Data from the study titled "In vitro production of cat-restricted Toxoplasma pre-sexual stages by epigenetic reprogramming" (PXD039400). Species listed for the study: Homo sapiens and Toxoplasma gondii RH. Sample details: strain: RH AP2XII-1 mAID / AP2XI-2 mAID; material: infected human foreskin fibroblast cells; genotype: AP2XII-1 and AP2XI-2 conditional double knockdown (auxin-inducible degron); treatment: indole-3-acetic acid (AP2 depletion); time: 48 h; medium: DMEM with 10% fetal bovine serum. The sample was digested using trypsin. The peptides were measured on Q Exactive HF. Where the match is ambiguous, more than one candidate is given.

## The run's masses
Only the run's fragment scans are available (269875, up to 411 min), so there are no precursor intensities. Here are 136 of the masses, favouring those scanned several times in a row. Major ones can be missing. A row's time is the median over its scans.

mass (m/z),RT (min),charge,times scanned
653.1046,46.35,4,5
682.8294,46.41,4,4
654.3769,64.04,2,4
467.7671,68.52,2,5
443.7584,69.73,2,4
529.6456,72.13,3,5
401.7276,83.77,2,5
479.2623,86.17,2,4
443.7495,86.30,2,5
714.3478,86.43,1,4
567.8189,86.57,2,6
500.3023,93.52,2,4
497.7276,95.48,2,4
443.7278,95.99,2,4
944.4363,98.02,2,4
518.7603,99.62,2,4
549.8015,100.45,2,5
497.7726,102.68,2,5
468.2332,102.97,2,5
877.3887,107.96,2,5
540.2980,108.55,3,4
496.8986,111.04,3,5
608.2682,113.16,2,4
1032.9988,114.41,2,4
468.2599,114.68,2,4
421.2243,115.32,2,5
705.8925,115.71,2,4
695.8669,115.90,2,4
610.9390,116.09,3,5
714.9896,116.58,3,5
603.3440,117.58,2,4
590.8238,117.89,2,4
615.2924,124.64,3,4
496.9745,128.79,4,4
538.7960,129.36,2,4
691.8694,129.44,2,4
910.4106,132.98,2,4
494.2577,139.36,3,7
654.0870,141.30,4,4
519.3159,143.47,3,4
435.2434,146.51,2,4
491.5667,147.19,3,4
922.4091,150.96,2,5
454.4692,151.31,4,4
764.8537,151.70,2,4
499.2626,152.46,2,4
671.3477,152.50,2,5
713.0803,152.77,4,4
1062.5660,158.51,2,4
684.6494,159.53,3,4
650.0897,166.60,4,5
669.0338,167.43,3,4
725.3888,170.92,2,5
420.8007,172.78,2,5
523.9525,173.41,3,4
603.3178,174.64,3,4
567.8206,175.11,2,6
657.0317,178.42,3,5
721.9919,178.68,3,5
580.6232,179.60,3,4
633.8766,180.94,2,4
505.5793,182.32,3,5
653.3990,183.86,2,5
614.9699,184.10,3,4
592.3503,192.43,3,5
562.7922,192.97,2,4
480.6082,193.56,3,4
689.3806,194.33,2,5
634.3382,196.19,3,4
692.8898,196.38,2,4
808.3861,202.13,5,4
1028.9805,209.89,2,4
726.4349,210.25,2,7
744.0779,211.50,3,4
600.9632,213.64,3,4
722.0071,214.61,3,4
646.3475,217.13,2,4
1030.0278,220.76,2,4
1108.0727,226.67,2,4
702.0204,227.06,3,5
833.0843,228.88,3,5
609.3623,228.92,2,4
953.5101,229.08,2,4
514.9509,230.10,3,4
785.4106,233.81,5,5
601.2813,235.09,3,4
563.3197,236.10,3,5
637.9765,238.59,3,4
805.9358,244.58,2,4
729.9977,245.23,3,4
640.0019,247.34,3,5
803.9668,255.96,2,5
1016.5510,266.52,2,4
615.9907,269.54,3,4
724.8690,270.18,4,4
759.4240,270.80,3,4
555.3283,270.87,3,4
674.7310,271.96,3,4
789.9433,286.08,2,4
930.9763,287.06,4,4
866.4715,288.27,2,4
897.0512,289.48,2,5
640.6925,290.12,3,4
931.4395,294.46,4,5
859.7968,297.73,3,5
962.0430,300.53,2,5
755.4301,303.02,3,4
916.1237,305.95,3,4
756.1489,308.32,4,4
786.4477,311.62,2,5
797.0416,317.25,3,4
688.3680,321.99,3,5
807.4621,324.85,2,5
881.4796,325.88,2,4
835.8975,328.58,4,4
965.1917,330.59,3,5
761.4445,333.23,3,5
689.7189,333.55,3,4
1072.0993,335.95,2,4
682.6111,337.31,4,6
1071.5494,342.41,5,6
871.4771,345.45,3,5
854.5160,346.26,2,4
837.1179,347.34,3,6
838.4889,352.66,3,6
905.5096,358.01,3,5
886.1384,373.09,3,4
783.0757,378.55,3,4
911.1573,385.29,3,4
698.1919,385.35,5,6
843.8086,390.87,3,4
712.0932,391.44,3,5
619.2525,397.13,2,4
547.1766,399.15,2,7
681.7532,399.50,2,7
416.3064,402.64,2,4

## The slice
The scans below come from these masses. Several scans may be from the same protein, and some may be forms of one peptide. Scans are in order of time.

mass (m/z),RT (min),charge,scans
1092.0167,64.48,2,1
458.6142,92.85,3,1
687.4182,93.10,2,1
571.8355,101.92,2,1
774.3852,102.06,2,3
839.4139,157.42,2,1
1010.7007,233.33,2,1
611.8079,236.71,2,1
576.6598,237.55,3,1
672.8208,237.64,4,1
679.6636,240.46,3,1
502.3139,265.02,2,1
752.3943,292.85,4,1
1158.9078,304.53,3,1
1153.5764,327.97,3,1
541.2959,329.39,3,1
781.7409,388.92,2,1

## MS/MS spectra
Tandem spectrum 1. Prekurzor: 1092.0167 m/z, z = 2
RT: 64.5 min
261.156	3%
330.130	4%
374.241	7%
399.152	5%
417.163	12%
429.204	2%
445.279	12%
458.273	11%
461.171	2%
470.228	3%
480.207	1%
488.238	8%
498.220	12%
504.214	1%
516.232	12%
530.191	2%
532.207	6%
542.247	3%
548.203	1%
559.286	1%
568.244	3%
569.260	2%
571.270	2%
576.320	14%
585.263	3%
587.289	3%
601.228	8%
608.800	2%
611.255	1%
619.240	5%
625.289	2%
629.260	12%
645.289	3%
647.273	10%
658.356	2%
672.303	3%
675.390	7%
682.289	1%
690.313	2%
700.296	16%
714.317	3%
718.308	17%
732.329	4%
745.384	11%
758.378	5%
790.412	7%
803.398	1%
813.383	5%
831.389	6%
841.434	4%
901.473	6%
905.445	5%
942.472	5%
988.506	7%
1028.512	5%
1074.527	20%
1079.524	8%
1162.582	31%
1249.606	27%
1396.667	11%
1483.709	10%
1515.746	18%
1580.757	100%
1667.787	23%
Leading candidate: GGLNSSSPSFSSSSGVSAEPSVR
Probability: 99%
Fragment ions: y16 = 1580.757 | y12 = 1162.582 | y13 = 1249.606 | y17 = 1667.787 | b6 = 516.232 | y14 = 1396.667 | y4 = 458.273 | y7 = 745.384 | y15 = 1483.709 | y10 = 988.506 | y9 = 901.473 | b7-H2O = 585.263 | y14-NH3^2 = 690.313 | y6 = 658.356 | b5 = 429.204

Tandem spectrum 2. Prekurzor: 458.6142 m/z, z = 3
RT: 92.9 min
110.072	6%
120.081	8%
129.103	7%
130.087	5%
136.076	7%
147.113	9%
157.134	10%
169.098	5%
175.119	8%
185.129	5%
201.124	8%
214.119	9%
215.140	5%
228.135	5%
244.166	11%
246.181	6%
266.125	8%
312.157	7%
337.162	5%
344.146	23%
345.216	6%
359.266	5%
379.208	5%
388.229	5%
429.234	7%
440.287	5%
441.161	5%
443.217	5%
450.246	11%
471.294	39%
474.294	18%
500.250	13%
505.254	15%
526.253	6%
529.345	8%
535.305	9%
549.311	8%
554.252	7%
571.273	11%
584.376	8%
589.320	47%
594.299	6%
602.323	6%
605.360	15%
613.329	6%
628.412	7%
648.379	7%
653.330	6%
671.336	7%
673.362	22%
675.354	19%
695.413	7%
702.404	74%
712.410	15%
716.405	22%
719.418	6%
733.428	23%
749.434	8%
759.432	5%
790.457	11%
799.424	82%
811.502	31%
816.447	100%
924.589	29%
Leading candidate: LAAGHLVQLPAGVK
Probability: 99%
Fragment ions: y5 = 471.294 | y8 = 811.502 | y9 = 924.589 | b13-H2O^2 = 605.360 | b8 = 790.457 | b5 = 450.246 | a2 = 157.134 | y1 = 147.113 | y6 = 584.376 | int. AGH = 266.125 | y1-H2O = 129.103 | y7-NH3 = 695.413 | y2 = 246.181 | Imm-H = 110.072 | b2 = 185.129 | int. AGV = 228.135 | int. AAGH = 337.162 | y1-NH3 = 130.087 | int. AGHL = 379.208

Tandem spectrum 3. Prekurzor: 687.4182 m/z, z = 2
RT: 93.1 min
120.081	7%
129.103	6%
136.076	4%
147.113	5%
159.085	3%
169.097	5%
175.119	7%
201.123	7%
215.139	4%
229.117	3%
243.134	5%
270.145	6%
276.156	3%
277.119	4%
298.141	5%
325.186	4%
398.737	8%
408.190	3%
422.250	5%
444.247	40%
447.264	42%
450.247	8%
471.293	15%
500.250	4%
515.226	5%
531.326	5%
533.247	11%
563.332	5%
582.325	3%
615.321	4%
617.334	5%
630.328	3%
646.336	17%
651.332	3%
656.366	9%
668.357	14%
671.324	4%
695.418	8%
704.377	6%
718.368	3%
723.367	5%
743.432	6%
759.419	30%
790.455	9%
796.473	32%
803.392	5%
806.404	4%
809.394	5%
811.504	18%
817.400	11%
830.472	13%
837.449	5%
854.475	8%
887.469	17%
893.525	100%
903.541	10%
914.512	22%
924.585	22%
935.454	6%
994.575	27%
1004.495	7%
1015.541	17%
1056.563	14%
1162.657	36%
The same neutral mass as scan 2, at another charge and at about the same time. Recurring here: that scan's b5, b8, y1, y5, y8 and y9.
Leading candidate: LAAGHLVQLPAGVK
Probability: 90%
Fragment ions: y9 = 924.585 | y8 = 811.504 | y5 = 471.293 | b9 = 903.541 | b8 = 790.455 | b5 = 450.247 | y1-H2O = 129.103 | b6 = 563.332 | y1 = 147.113 | a5 = 422.250 | y10^2 = 531.326

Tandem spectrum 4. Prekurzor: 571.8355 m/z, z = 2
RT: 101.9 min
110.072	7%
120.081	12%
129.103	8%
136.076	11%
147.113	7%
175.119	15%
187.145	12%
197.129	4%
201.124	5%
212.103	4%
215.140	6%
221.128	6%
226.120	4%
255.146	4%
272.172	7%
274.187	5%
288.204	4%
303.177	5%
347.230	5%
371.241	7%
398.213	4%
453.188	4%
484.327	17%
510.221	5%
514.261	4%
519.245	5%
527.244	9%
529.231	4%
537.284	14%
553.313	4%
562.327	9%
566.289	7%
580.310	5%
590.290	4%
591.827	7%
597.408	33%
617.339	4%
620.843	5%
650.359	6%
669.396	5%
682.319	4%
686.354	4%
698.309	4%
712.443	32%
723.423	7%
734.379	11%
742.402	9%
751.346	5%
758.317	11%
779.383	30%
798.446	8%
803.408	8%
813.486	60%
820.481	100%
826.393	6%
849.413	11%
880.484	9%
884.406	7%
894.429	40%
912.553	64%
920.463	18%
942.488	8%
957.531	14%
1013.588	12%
Leading candidate: QTVTDILVPR via the M+1 peak
Probability: 99%
Fragment ions: y8 = 912.553 | y7 = 813.486 | y5 = 597.408 | y6 = 712.443 | y4 = 484.327 | y1 = 175.119 | b5-H2O = 527.244 | parent-H2O^2 = 562.327 | y2 = 272.172 | y3 = 371.241 | b2-H2O = 212.103 | y2-NH3 = 255.146

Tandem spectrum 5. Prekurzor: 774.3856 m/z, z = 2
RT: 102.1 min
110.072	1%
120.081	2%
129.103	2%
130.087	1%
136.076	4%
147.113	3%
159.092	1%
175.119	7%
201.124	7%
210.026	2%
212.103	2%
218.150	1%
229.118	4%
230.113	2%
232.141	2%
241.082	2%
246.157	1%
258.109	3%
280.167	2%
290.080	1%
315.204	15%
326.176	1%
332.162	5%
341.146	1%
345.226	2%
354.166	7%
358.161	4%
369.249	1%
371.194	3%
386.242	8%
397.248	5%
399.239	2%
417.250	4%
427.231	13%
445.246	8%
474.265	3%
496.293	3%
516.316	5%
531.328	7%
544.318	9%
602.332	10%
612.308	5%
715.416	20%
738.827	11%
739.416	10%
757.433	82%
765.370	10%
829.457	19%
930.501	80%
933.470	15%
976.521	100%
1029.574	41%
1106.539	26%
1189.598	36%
Leading candidate: QELAEEDSLFAPAK
Probability: 95%
Fragment ions: y10 = 1106.539 | y7-H2O = 715.416 | y3 = 315.204 | y4 = 386.242 | y2-NH3 = 201.124 | b3-NH3 = 354.166 | b2 = 258.109 | b3 = 371.194 | y1 = 147.113 | y1-H2O = 129.103 | Imm-F = 120.081 | a2 = 230.113 | b2-NH3 = 241.082 | y2 = 218.150 | y1-NH3 = 130.087
Probable second peptide in the scan: DLEC(+57.02)VTNLQEVAR/2 at m/z 773.88, with y1 = 175.119 | b2 = 229.118 | y2 = 246.157 | y3 = 345.226 | b3 = 358.161 | y7 = 829.457 | y8 = 930.501 | y9 = 1029.574 | y10 = 1189.598

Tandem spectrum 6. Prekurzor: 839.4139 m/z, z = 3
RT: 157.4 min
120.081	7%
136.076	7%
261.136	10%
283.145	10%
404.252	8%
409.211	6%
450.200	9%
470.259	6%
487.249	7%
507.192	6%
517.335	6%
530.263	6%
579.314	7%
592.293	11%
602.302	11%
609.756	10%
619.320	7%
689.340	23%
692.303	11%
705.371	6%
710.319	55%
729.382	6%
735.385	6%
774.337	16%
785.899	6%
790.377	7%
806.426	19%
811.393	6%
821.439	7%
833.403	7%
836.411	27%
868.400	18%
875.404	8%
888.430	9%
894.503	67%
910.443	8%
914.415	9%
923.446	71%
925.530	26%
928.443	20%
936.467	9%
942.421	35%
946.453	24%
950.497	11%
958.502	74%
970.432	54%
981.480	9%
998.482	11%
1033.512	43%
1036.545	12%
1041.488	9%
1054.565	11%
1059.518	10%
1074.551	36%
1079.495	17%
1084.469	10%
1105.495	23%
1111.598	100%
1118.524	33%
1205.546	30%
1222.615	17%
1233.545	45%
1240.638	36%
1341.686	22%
Leading candidate: APSSALSSSSALSSSSALSFSPAC(+57.02)VR via the M+2 peak
Probability: 90%
Fragment ions: y8 = 923.446 | y7 = 836.411 | b11 = 946.453 | y6 = 689.340 | b11-H2O = 928.443 | y5 = 602.302 | b12 = 1059.518 | b10 = 875.404 | Imm-F = 120.081 | y16-H2O^2 = 811.393

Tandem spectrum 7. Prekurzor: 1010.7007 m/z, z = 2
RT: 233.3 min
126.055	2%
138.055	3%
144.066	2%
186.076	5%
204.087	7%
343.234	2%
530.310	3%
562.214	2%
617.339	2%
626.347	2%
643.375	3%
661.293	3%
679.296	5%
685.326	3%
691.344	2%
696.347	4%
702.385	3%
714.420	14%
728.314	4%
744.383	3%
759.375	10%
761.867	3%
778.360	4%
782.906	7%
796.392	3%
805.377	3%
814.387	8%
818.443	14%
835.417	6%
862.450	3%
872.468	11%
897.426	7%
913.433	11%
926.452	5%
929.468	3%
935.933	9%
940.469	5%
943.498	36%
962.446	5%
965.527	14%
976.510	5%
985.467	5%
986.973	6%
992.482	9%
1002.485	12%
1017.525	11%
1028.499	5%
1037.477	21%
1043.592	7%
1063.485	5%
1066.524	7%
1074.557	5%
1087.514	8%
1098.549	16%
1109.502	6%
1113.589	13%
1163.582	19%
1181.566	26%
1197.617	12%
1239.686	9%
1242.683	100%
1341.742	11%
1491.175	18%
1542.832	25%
Leading candidate: no peptide assigned

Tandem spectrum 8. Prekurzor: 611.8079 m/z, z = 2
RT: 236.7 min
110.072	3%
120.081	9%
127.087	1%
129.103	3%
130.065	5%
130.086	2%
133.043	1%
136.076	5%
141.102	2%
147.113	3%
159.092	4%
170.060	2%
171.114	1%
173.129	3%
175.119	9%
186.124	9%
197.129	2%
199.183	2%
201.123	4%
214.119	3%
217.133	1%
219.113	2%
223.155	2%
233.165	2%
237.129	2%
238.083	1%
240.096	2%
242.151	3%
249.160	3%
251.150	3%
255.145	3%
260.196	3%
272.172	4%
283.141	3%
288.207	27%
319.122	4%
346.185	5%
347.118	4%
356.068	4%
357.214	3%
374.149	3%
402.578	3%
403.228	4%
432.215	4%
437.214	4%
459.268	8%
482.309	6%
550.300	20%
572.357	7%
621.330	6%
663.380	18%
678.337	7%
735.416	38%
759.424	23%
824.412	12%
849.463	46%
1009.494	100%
Leading candidate: NVC(+57.02)WLFDLR
Probability: 99%
Fragment ions: y7 = 1009.494 | y6 = 849.463 | y2 = 288.207 | y4 = 550.300 | y5 = 663.380 | Imm-F = 120.081 | a2 = 186.124 | y1 = 175.119 | int. C(+57.02)W-CO = 319.122 | Imm-W = 159.092 | y3 = 403.228 | int. C(+57.02)W = 347.118 | b3 = 374.149 | b2 = 214.119 | Imm-C(cam) = 133.043

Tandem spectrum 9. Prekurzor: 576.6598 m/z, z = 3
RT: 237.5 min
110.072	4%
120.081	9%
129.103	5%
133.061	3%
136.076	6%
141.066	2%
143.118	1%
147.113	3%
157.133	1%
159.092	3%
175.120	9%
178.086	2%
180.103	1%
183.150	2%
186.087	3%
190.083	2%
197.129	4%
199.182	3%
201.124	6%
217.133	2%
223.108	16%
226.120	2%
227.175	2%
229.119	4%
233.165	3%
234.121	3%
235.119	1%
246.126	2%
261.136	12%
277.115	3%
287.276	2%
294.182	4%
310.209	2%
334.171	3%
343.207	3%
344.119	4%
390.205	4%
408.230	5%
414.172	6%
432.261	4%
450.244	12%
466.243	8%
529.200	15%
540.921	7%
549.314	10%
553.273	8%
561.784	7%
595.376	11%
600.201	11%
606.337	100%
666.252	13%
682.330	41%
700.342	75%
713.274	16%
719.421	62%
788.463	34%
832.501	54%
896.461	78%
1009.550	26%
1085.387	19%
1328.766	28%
Leading candidate: AVAHSSFPVLLGVFQR
Probability: 99%
Fragment ions: y5 = 606.337 | b9 = 896.461 | b7 = 700.342 | y6 = 719.421 | y7 = 832.501 | b7-H2O = 682.330 | b10 = 1009.550 | y3 = 450.244 | y4 = 549.314 | Imm-F = 120.081 | y1 = 175.120 | b6 = 553.273 | b5 = 466.243 | Imm-H = 110.072 | int. PV = 197.129 | int. LL-CO = 199.182 | int. LL = 227.175 | a2 = 143.118

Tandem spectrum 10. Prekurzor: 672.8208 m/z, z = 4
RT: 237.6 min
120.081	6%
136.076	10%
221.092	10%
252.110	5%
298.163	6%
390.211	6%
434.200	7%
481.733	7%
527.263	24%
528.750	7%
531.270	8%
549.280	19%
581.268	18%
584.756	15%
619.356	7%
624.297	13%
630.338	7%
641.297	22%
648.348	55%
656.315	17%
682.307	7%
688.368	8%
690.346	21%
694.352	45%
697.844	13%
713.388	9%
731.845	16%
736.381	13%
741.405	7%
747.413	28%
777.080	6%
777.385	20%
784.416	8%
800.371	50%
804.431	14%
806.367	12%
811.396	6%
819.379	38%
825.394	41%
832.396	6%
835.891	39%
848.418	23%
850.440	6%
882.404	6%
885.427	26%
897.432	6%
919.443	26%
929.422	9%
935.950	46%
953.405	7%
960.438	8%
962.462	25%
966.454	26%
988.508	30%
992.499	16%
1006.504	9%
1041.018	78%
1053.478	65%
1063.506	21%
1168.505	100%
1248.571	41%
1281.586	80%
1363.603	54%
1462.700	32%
Leading candidate: NHPSLVVGDSAGC(+57.02)IIDSFYEHASGR
Probability: 99%
Fragment ions: y10 = 1168.505 | y11 = 1281.586 | y9 = 1053.478 | b6 = 648.348 | b24-H2O^2 = 1248.571 | y7 = 819.379 | b7 = 747.413 | y8 = 966.454 | y5 = 527.263 | y11^2 = 641.297 | b5 = 549.280 | y6 = 656.315 | y10^2 = 584.756 | b8 = 804.431 | y12^2 = 697.844 | y14^2 = 806.367 | Imm-Y = 136.076 | b10 = 1006.504 | b5-H2O = 531.270 | b6-H2O = 630.338 | Imm-F = 120.081 | y4 = 390.211 | b2 = 252.110

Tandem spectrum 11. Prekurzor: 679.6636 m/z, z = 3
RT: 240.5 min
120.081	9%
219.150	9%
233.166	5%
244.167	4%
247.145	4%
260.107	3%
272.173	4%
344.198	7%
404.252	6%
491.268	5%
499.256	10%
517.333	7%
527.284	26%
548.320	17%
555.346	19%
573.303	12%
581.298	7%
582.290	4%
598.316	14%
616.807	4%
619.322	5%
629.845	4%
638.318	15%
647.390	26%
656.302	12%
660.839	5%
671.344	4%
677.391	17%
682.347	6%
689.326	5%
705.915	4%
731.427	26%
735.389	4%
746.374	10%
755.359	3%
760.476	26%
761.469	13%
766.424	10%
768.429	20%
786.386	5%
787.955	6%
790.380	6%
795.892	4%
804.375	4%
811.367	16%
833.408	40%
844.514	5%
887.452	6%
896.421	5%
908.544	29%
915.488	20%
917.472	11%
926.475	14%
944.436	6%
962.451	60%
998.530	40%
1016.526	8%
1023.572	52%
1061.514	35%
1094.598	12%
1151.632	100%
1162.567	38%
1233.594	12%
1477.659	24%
Leading candidate: FVEALEDATVESFTHWR
Probability: 99%
Fragment ions: y7 = 962.451 | y6 = 833.408 | y9 = 1162.567 | y8 = 1061.514 | y12 = 1477.659 | y10 = 1233.594 | y5 = 746.374 | a2 = 219.150 | Imm-F = 120.081 | y4-H2O = 581.298 | y7-H2O = 944.436 | b6-H2O = 671.344 | b7 = 804.375 | b2 = 247.145 | y4-NH3 = 582.290 | y13^2 = 795.892

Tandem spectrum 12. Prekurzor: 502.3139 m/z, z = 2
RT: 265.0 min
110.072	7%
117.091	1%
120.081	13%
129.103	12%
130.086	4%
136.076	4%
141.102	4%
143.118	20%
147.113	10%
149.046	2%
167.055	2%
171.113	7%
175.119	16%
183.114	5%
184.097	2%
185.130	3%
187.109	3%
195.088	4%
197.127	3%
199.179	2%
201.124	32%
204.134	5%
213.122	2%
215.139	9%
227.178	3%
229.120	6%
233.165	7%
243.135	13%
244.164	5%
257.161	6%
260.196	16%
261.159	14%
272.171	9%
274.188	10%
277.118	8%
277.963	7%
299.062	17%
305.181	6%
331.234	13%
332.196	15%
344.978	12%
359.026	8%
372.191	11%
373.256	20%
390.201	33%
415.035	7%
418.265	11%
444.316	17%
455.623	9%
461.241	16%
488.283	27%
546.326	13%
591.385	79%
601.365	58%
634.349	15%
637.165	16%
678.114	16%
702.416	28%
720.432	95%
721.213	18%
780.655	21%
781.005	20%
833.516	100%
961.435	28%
Leading candidate: GLLEFLALK
Probability: 99%
Fragment ions: y7 = 833.516 | y6 = 720.432 | y5 = 591.385 | int. LEF = 390.201 | y6-H2O = 702.416 | a2 = 143.118 | y4 = 444.316 | y2 = 260.196 | int. EFLA = 461.241 | int. FLA = 332.196 | Imm-F = 120.081 | y3 = 331.234 | y1-H2O = 129.103 | int. LEF-H2O = 372.191 | y1 = 147.113 | b2 = 171.113 | y1-NH3 = 130.086

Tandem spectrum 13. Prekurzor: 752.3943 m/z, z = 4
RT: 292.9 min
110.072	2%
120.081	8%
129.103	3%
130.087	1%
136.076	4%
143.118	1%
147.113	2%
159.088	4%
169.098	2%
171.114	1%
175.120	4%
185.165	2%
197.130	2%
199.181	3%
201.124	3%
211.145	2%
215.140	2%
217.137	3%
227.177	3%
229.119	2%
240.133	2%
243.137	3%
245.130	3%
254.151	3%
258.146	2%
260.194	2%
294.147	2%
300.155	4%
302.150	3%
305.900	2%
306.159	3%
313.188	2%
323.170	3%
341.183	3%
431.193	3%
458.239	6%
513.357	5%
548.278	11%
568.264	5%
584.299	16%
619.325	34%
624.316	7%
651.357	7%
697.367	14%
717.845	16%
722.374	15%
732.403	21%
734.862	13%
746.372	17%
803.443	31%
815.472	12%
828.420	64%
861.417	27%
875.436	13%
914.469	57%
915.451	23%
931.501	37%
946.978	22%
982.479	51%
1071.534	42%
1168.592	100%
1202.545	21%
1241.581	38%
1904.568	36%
Leading candidate: INFHLEEETQPKDPAAAAIQALALEMR
Probability: 90%
Fragment ions: y8-NH3 = 914.469 | b10 = 1241.581 | y8 = 931.501 | y5 = 619.325 | y7 = 803.443 | y6 = 732.403 | b15^2 = 875.436 | y4 = 548.278 | Imm-F = 120.081 | y1 = 175.120 | y2 = 306.159 | int. PKD = 341.183 | Imm-H = 110.072 | int. AIQ = 313.188 | int. PAA = 240.133

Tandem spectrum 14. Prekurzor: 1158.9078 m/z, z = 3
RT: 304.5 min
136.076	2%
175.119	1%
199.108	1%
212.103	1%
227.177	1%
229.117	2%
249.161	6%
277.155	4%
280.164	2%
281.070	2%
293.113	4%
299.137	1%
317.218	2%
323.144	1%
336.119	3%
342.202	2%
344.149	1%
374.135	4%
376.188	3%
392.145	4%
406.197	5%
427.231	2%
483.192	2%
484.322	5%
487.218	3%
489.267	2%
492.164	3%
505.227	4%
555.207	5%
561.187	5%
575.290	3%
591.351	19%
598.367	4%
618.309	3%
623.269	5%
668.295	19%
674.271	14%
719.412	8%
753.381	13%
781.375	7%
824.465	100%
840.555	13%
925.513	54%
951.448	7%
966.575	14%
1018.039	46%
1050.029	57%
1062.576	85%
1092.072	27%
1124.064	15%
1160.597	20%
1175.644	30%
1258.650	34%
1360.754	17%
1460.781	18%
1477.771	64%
Leading candidate: LYEFDLIDGYFPTVNYTTM(+15.99)IHTPENPVIR
Probability: 90%
Fragment ions: y7 = 824.465 | y9 = 1062.576 | y18^2 = 1050.029 | y8 = 925.513 | y18-CH4SO^2 = 1018.039 | y10 = 1175.644 | b5 = 668.295 | y13-CH4SO = 1460.781 | a6 = 753.381 | b6 = 781.375 | a2 = 249.161 | int. YEFD = 555.207 | b3 = 406.197 | y4 = 484.322 | b2 = 277.155 | int. EFD = 392.145 | int. YE = 293.113 | int. EFD-H2O = 374.135 | int. EFDL = 505.227 | y5 = 598.367 | int. FDL = 376.188 | int. DGY = 336.119 | Imm-Y = 136.076 | int. DL = 229.117 | int. DLI = 342.202 | y1 = 175.119 | int. LI = 227.177 | int. PT = 199.108 | int. NP = 212.103

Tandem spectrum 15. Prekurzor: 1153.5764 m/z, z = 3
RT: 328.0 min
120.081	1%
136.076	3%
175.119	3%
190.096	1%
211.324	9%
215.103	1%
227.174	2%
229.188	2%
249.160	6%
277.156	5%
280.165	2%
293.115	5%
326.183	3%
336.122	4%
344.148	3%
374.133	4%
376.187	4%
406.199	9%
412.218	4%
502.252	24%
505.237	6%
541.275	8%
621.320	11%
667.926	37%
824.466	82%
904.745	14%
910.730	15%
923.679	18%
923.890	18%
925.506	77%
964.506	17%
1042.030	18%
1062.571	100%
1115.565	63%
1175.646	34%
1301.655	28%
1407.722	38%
Against scan 14, this peptide measures about 15.99 Da lighter. The peaks in common include scan 14's b2, b3, y1, y7, y8, y9 and y10. Moved by the same mass, divided by the ion's charge: scan 14's y18^2 to 1042.030.
Leading candidate: LYEFDLIDGYFPTVNYTTMIHTPENPVIR
Probability: 90%
Fragment ions: y9 = 1062.571 | y7 = 824.466 | y8 = 925.506 | y19^2 = 1115.565 | y12 = 1407.722 | y10 = 1175.646 | y18^2 = 1042.030 | b3 = 406.199 | a2 = 249.160 | b2 = 277.156 | int. YE = 293.115 | int. FDL = 376.187 | int. PTVN = 412.218 | Imm-Y = 136.076 | y1 = 175.119 | int. LI = 227.174 | Imm-F = 120.081

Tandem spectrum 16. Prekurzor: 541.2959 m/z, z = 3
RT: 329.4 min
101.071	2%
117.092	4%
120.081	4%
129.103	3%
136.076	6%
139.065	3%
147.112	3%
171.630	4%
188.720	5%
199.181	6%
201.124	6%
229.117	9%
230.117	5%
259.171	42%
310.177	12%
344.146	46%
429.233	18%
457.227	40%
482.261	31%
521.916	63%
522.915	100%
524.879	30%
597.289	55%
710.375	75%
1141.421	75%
Leading candidate: IDDILQTLLDATYK
Probability: 99%
Fragment ions: y6 = 710.375 | y5 = 597.289 | b3 = 344.146 | b4 = 457.227 | y4 = 482.261 | a4 = 429.233 | y2 = 310.177 | b2 = 229.117 | a2 = 201.124 | Imm-Y = 136.076 | y1-H2O = 129.103 | y1 = 147.112 | Imm-Q = 101.071

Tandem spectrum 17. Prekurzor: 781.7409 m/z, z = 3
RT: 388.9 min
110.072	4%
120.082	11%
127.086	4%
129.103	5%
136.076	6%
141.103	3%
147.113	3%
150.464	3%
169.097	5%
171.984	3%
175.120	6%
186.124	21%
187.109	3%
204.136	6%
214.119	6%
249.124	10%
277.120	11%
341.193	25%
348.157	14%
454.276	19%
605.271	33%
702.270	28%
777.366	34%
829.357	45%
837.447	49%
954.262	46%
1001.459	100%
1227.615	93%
Leading candidate: NVFEALSELIILTASHC(+47.98)LHGK
Probability: 40%
Fragment ions: y9 = 1001.459 | y11 = 1227.615 | y7 = 829.357 | y5 = 605.271 | y3 = 341.193 | a2 = 186.124 | y4 = 454.276 | int. FEA = 348.157 | int. FE = 277.120 | Imm-F = 120.082 | int. FE-CO = 249.124 | b2 = 214.119 | y2 = 204.136 | y1-H2O = 129.103 | Imm-H = 110.072 | y2-NH3 = 187.109 | y1 = 147.113

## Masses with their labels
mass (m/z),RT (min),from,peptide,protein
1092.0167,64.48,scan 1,GGLNSSSPSFSSSSGVSAEPSVR,"WD domain, G-beta repeat-containing protein (V4Z2Z7)"
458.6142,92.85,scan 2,LAAGHLVQLPAGVK,CYP51A1
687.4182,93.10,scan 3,LAAGHLVQLPAGVK,CYP51A1
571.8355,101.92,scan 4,QTVTDILVPR via the M+1 peak,Uncharacterized protein (V5B672)
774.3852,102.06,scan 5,QELAEEDSLFAPAK,"WD domain, G-beta repeat-containing protein (V4Z2Z7)"
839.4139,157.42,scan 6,APSSALSSSSALSSSSALSFSPAC(+57.02)VR via the M+2 peak,"WD domain, G-beta repeat-containing protein (V4Z2Z7)"
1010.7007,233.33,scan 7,unknown,-
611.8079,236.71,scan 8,NVC(+57.02)WLFDLR,"WD domain, G-beta repeat-containing protein (V4Z2Z7)"
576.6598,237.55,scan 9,AVAHSSFPVLLGVFQR,Uncharacterized protein (V5B672)
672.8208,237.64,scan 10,NHPSLVVGDSAGC(+57.02)IIDSFYEHASGR,"WD domain, G-beta repeat-containing protein (V4Z2Z7)"
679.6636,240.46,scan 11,FVEALEDATVESFTHWR,Uncharacterized protein (V5B672)
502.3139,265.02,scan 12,GLLEFLALK,Uncharacterized protein (V5B672)
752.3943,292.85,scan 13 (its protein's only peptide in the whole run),INFHLEEETQPKDPAAAAIQALALEMR,Uncharacterized protein (B6KGU9) (rests on one peptide)
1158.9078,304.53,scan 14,LYEFDLIDGYFPTVNYTTM(+15.99)IHTPENPVIR,CYP51A1
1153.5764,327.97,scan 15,LYEFDLIDGYFPTVNYTTMIHTPENPVIR,CYP51A1
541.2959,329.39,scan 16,IDDILQTLLDATYK,CYP51A1
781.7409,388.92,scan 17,NVFEALSELIILTASHC(+47.98)LHGK (only a guess),"CYP51A1, if the peptide is right"

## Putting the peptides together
- Scans 1, 5, 6, 8 and 10: 5 peptides of WD domain, G-beta repeat-containing protein (BN1205_105900, V4Z2Z7, Toxoplasma gondii). These scans cover residues 111-136, 168-199, 393-417 and 500-513 of its 549 residues.
- Scans 2, 3, 14, 15 and 16: 3 peptides of Lanosterol 14-alpha demethylase (CYP51A1, Q16850, Homo sapiens). These scans cover residues 52-65, 284-297 and 475-503 of its 509 residues. Scan 17 may belong here too.
- Scans 4, 9, 11 and 12: 4 peptides of Uncharacterized protein (BN1205_030090, V5B672, Toxoplasma gondii). These scans cover residues 233-248, 348-373 and 579-588 of its 810 residues.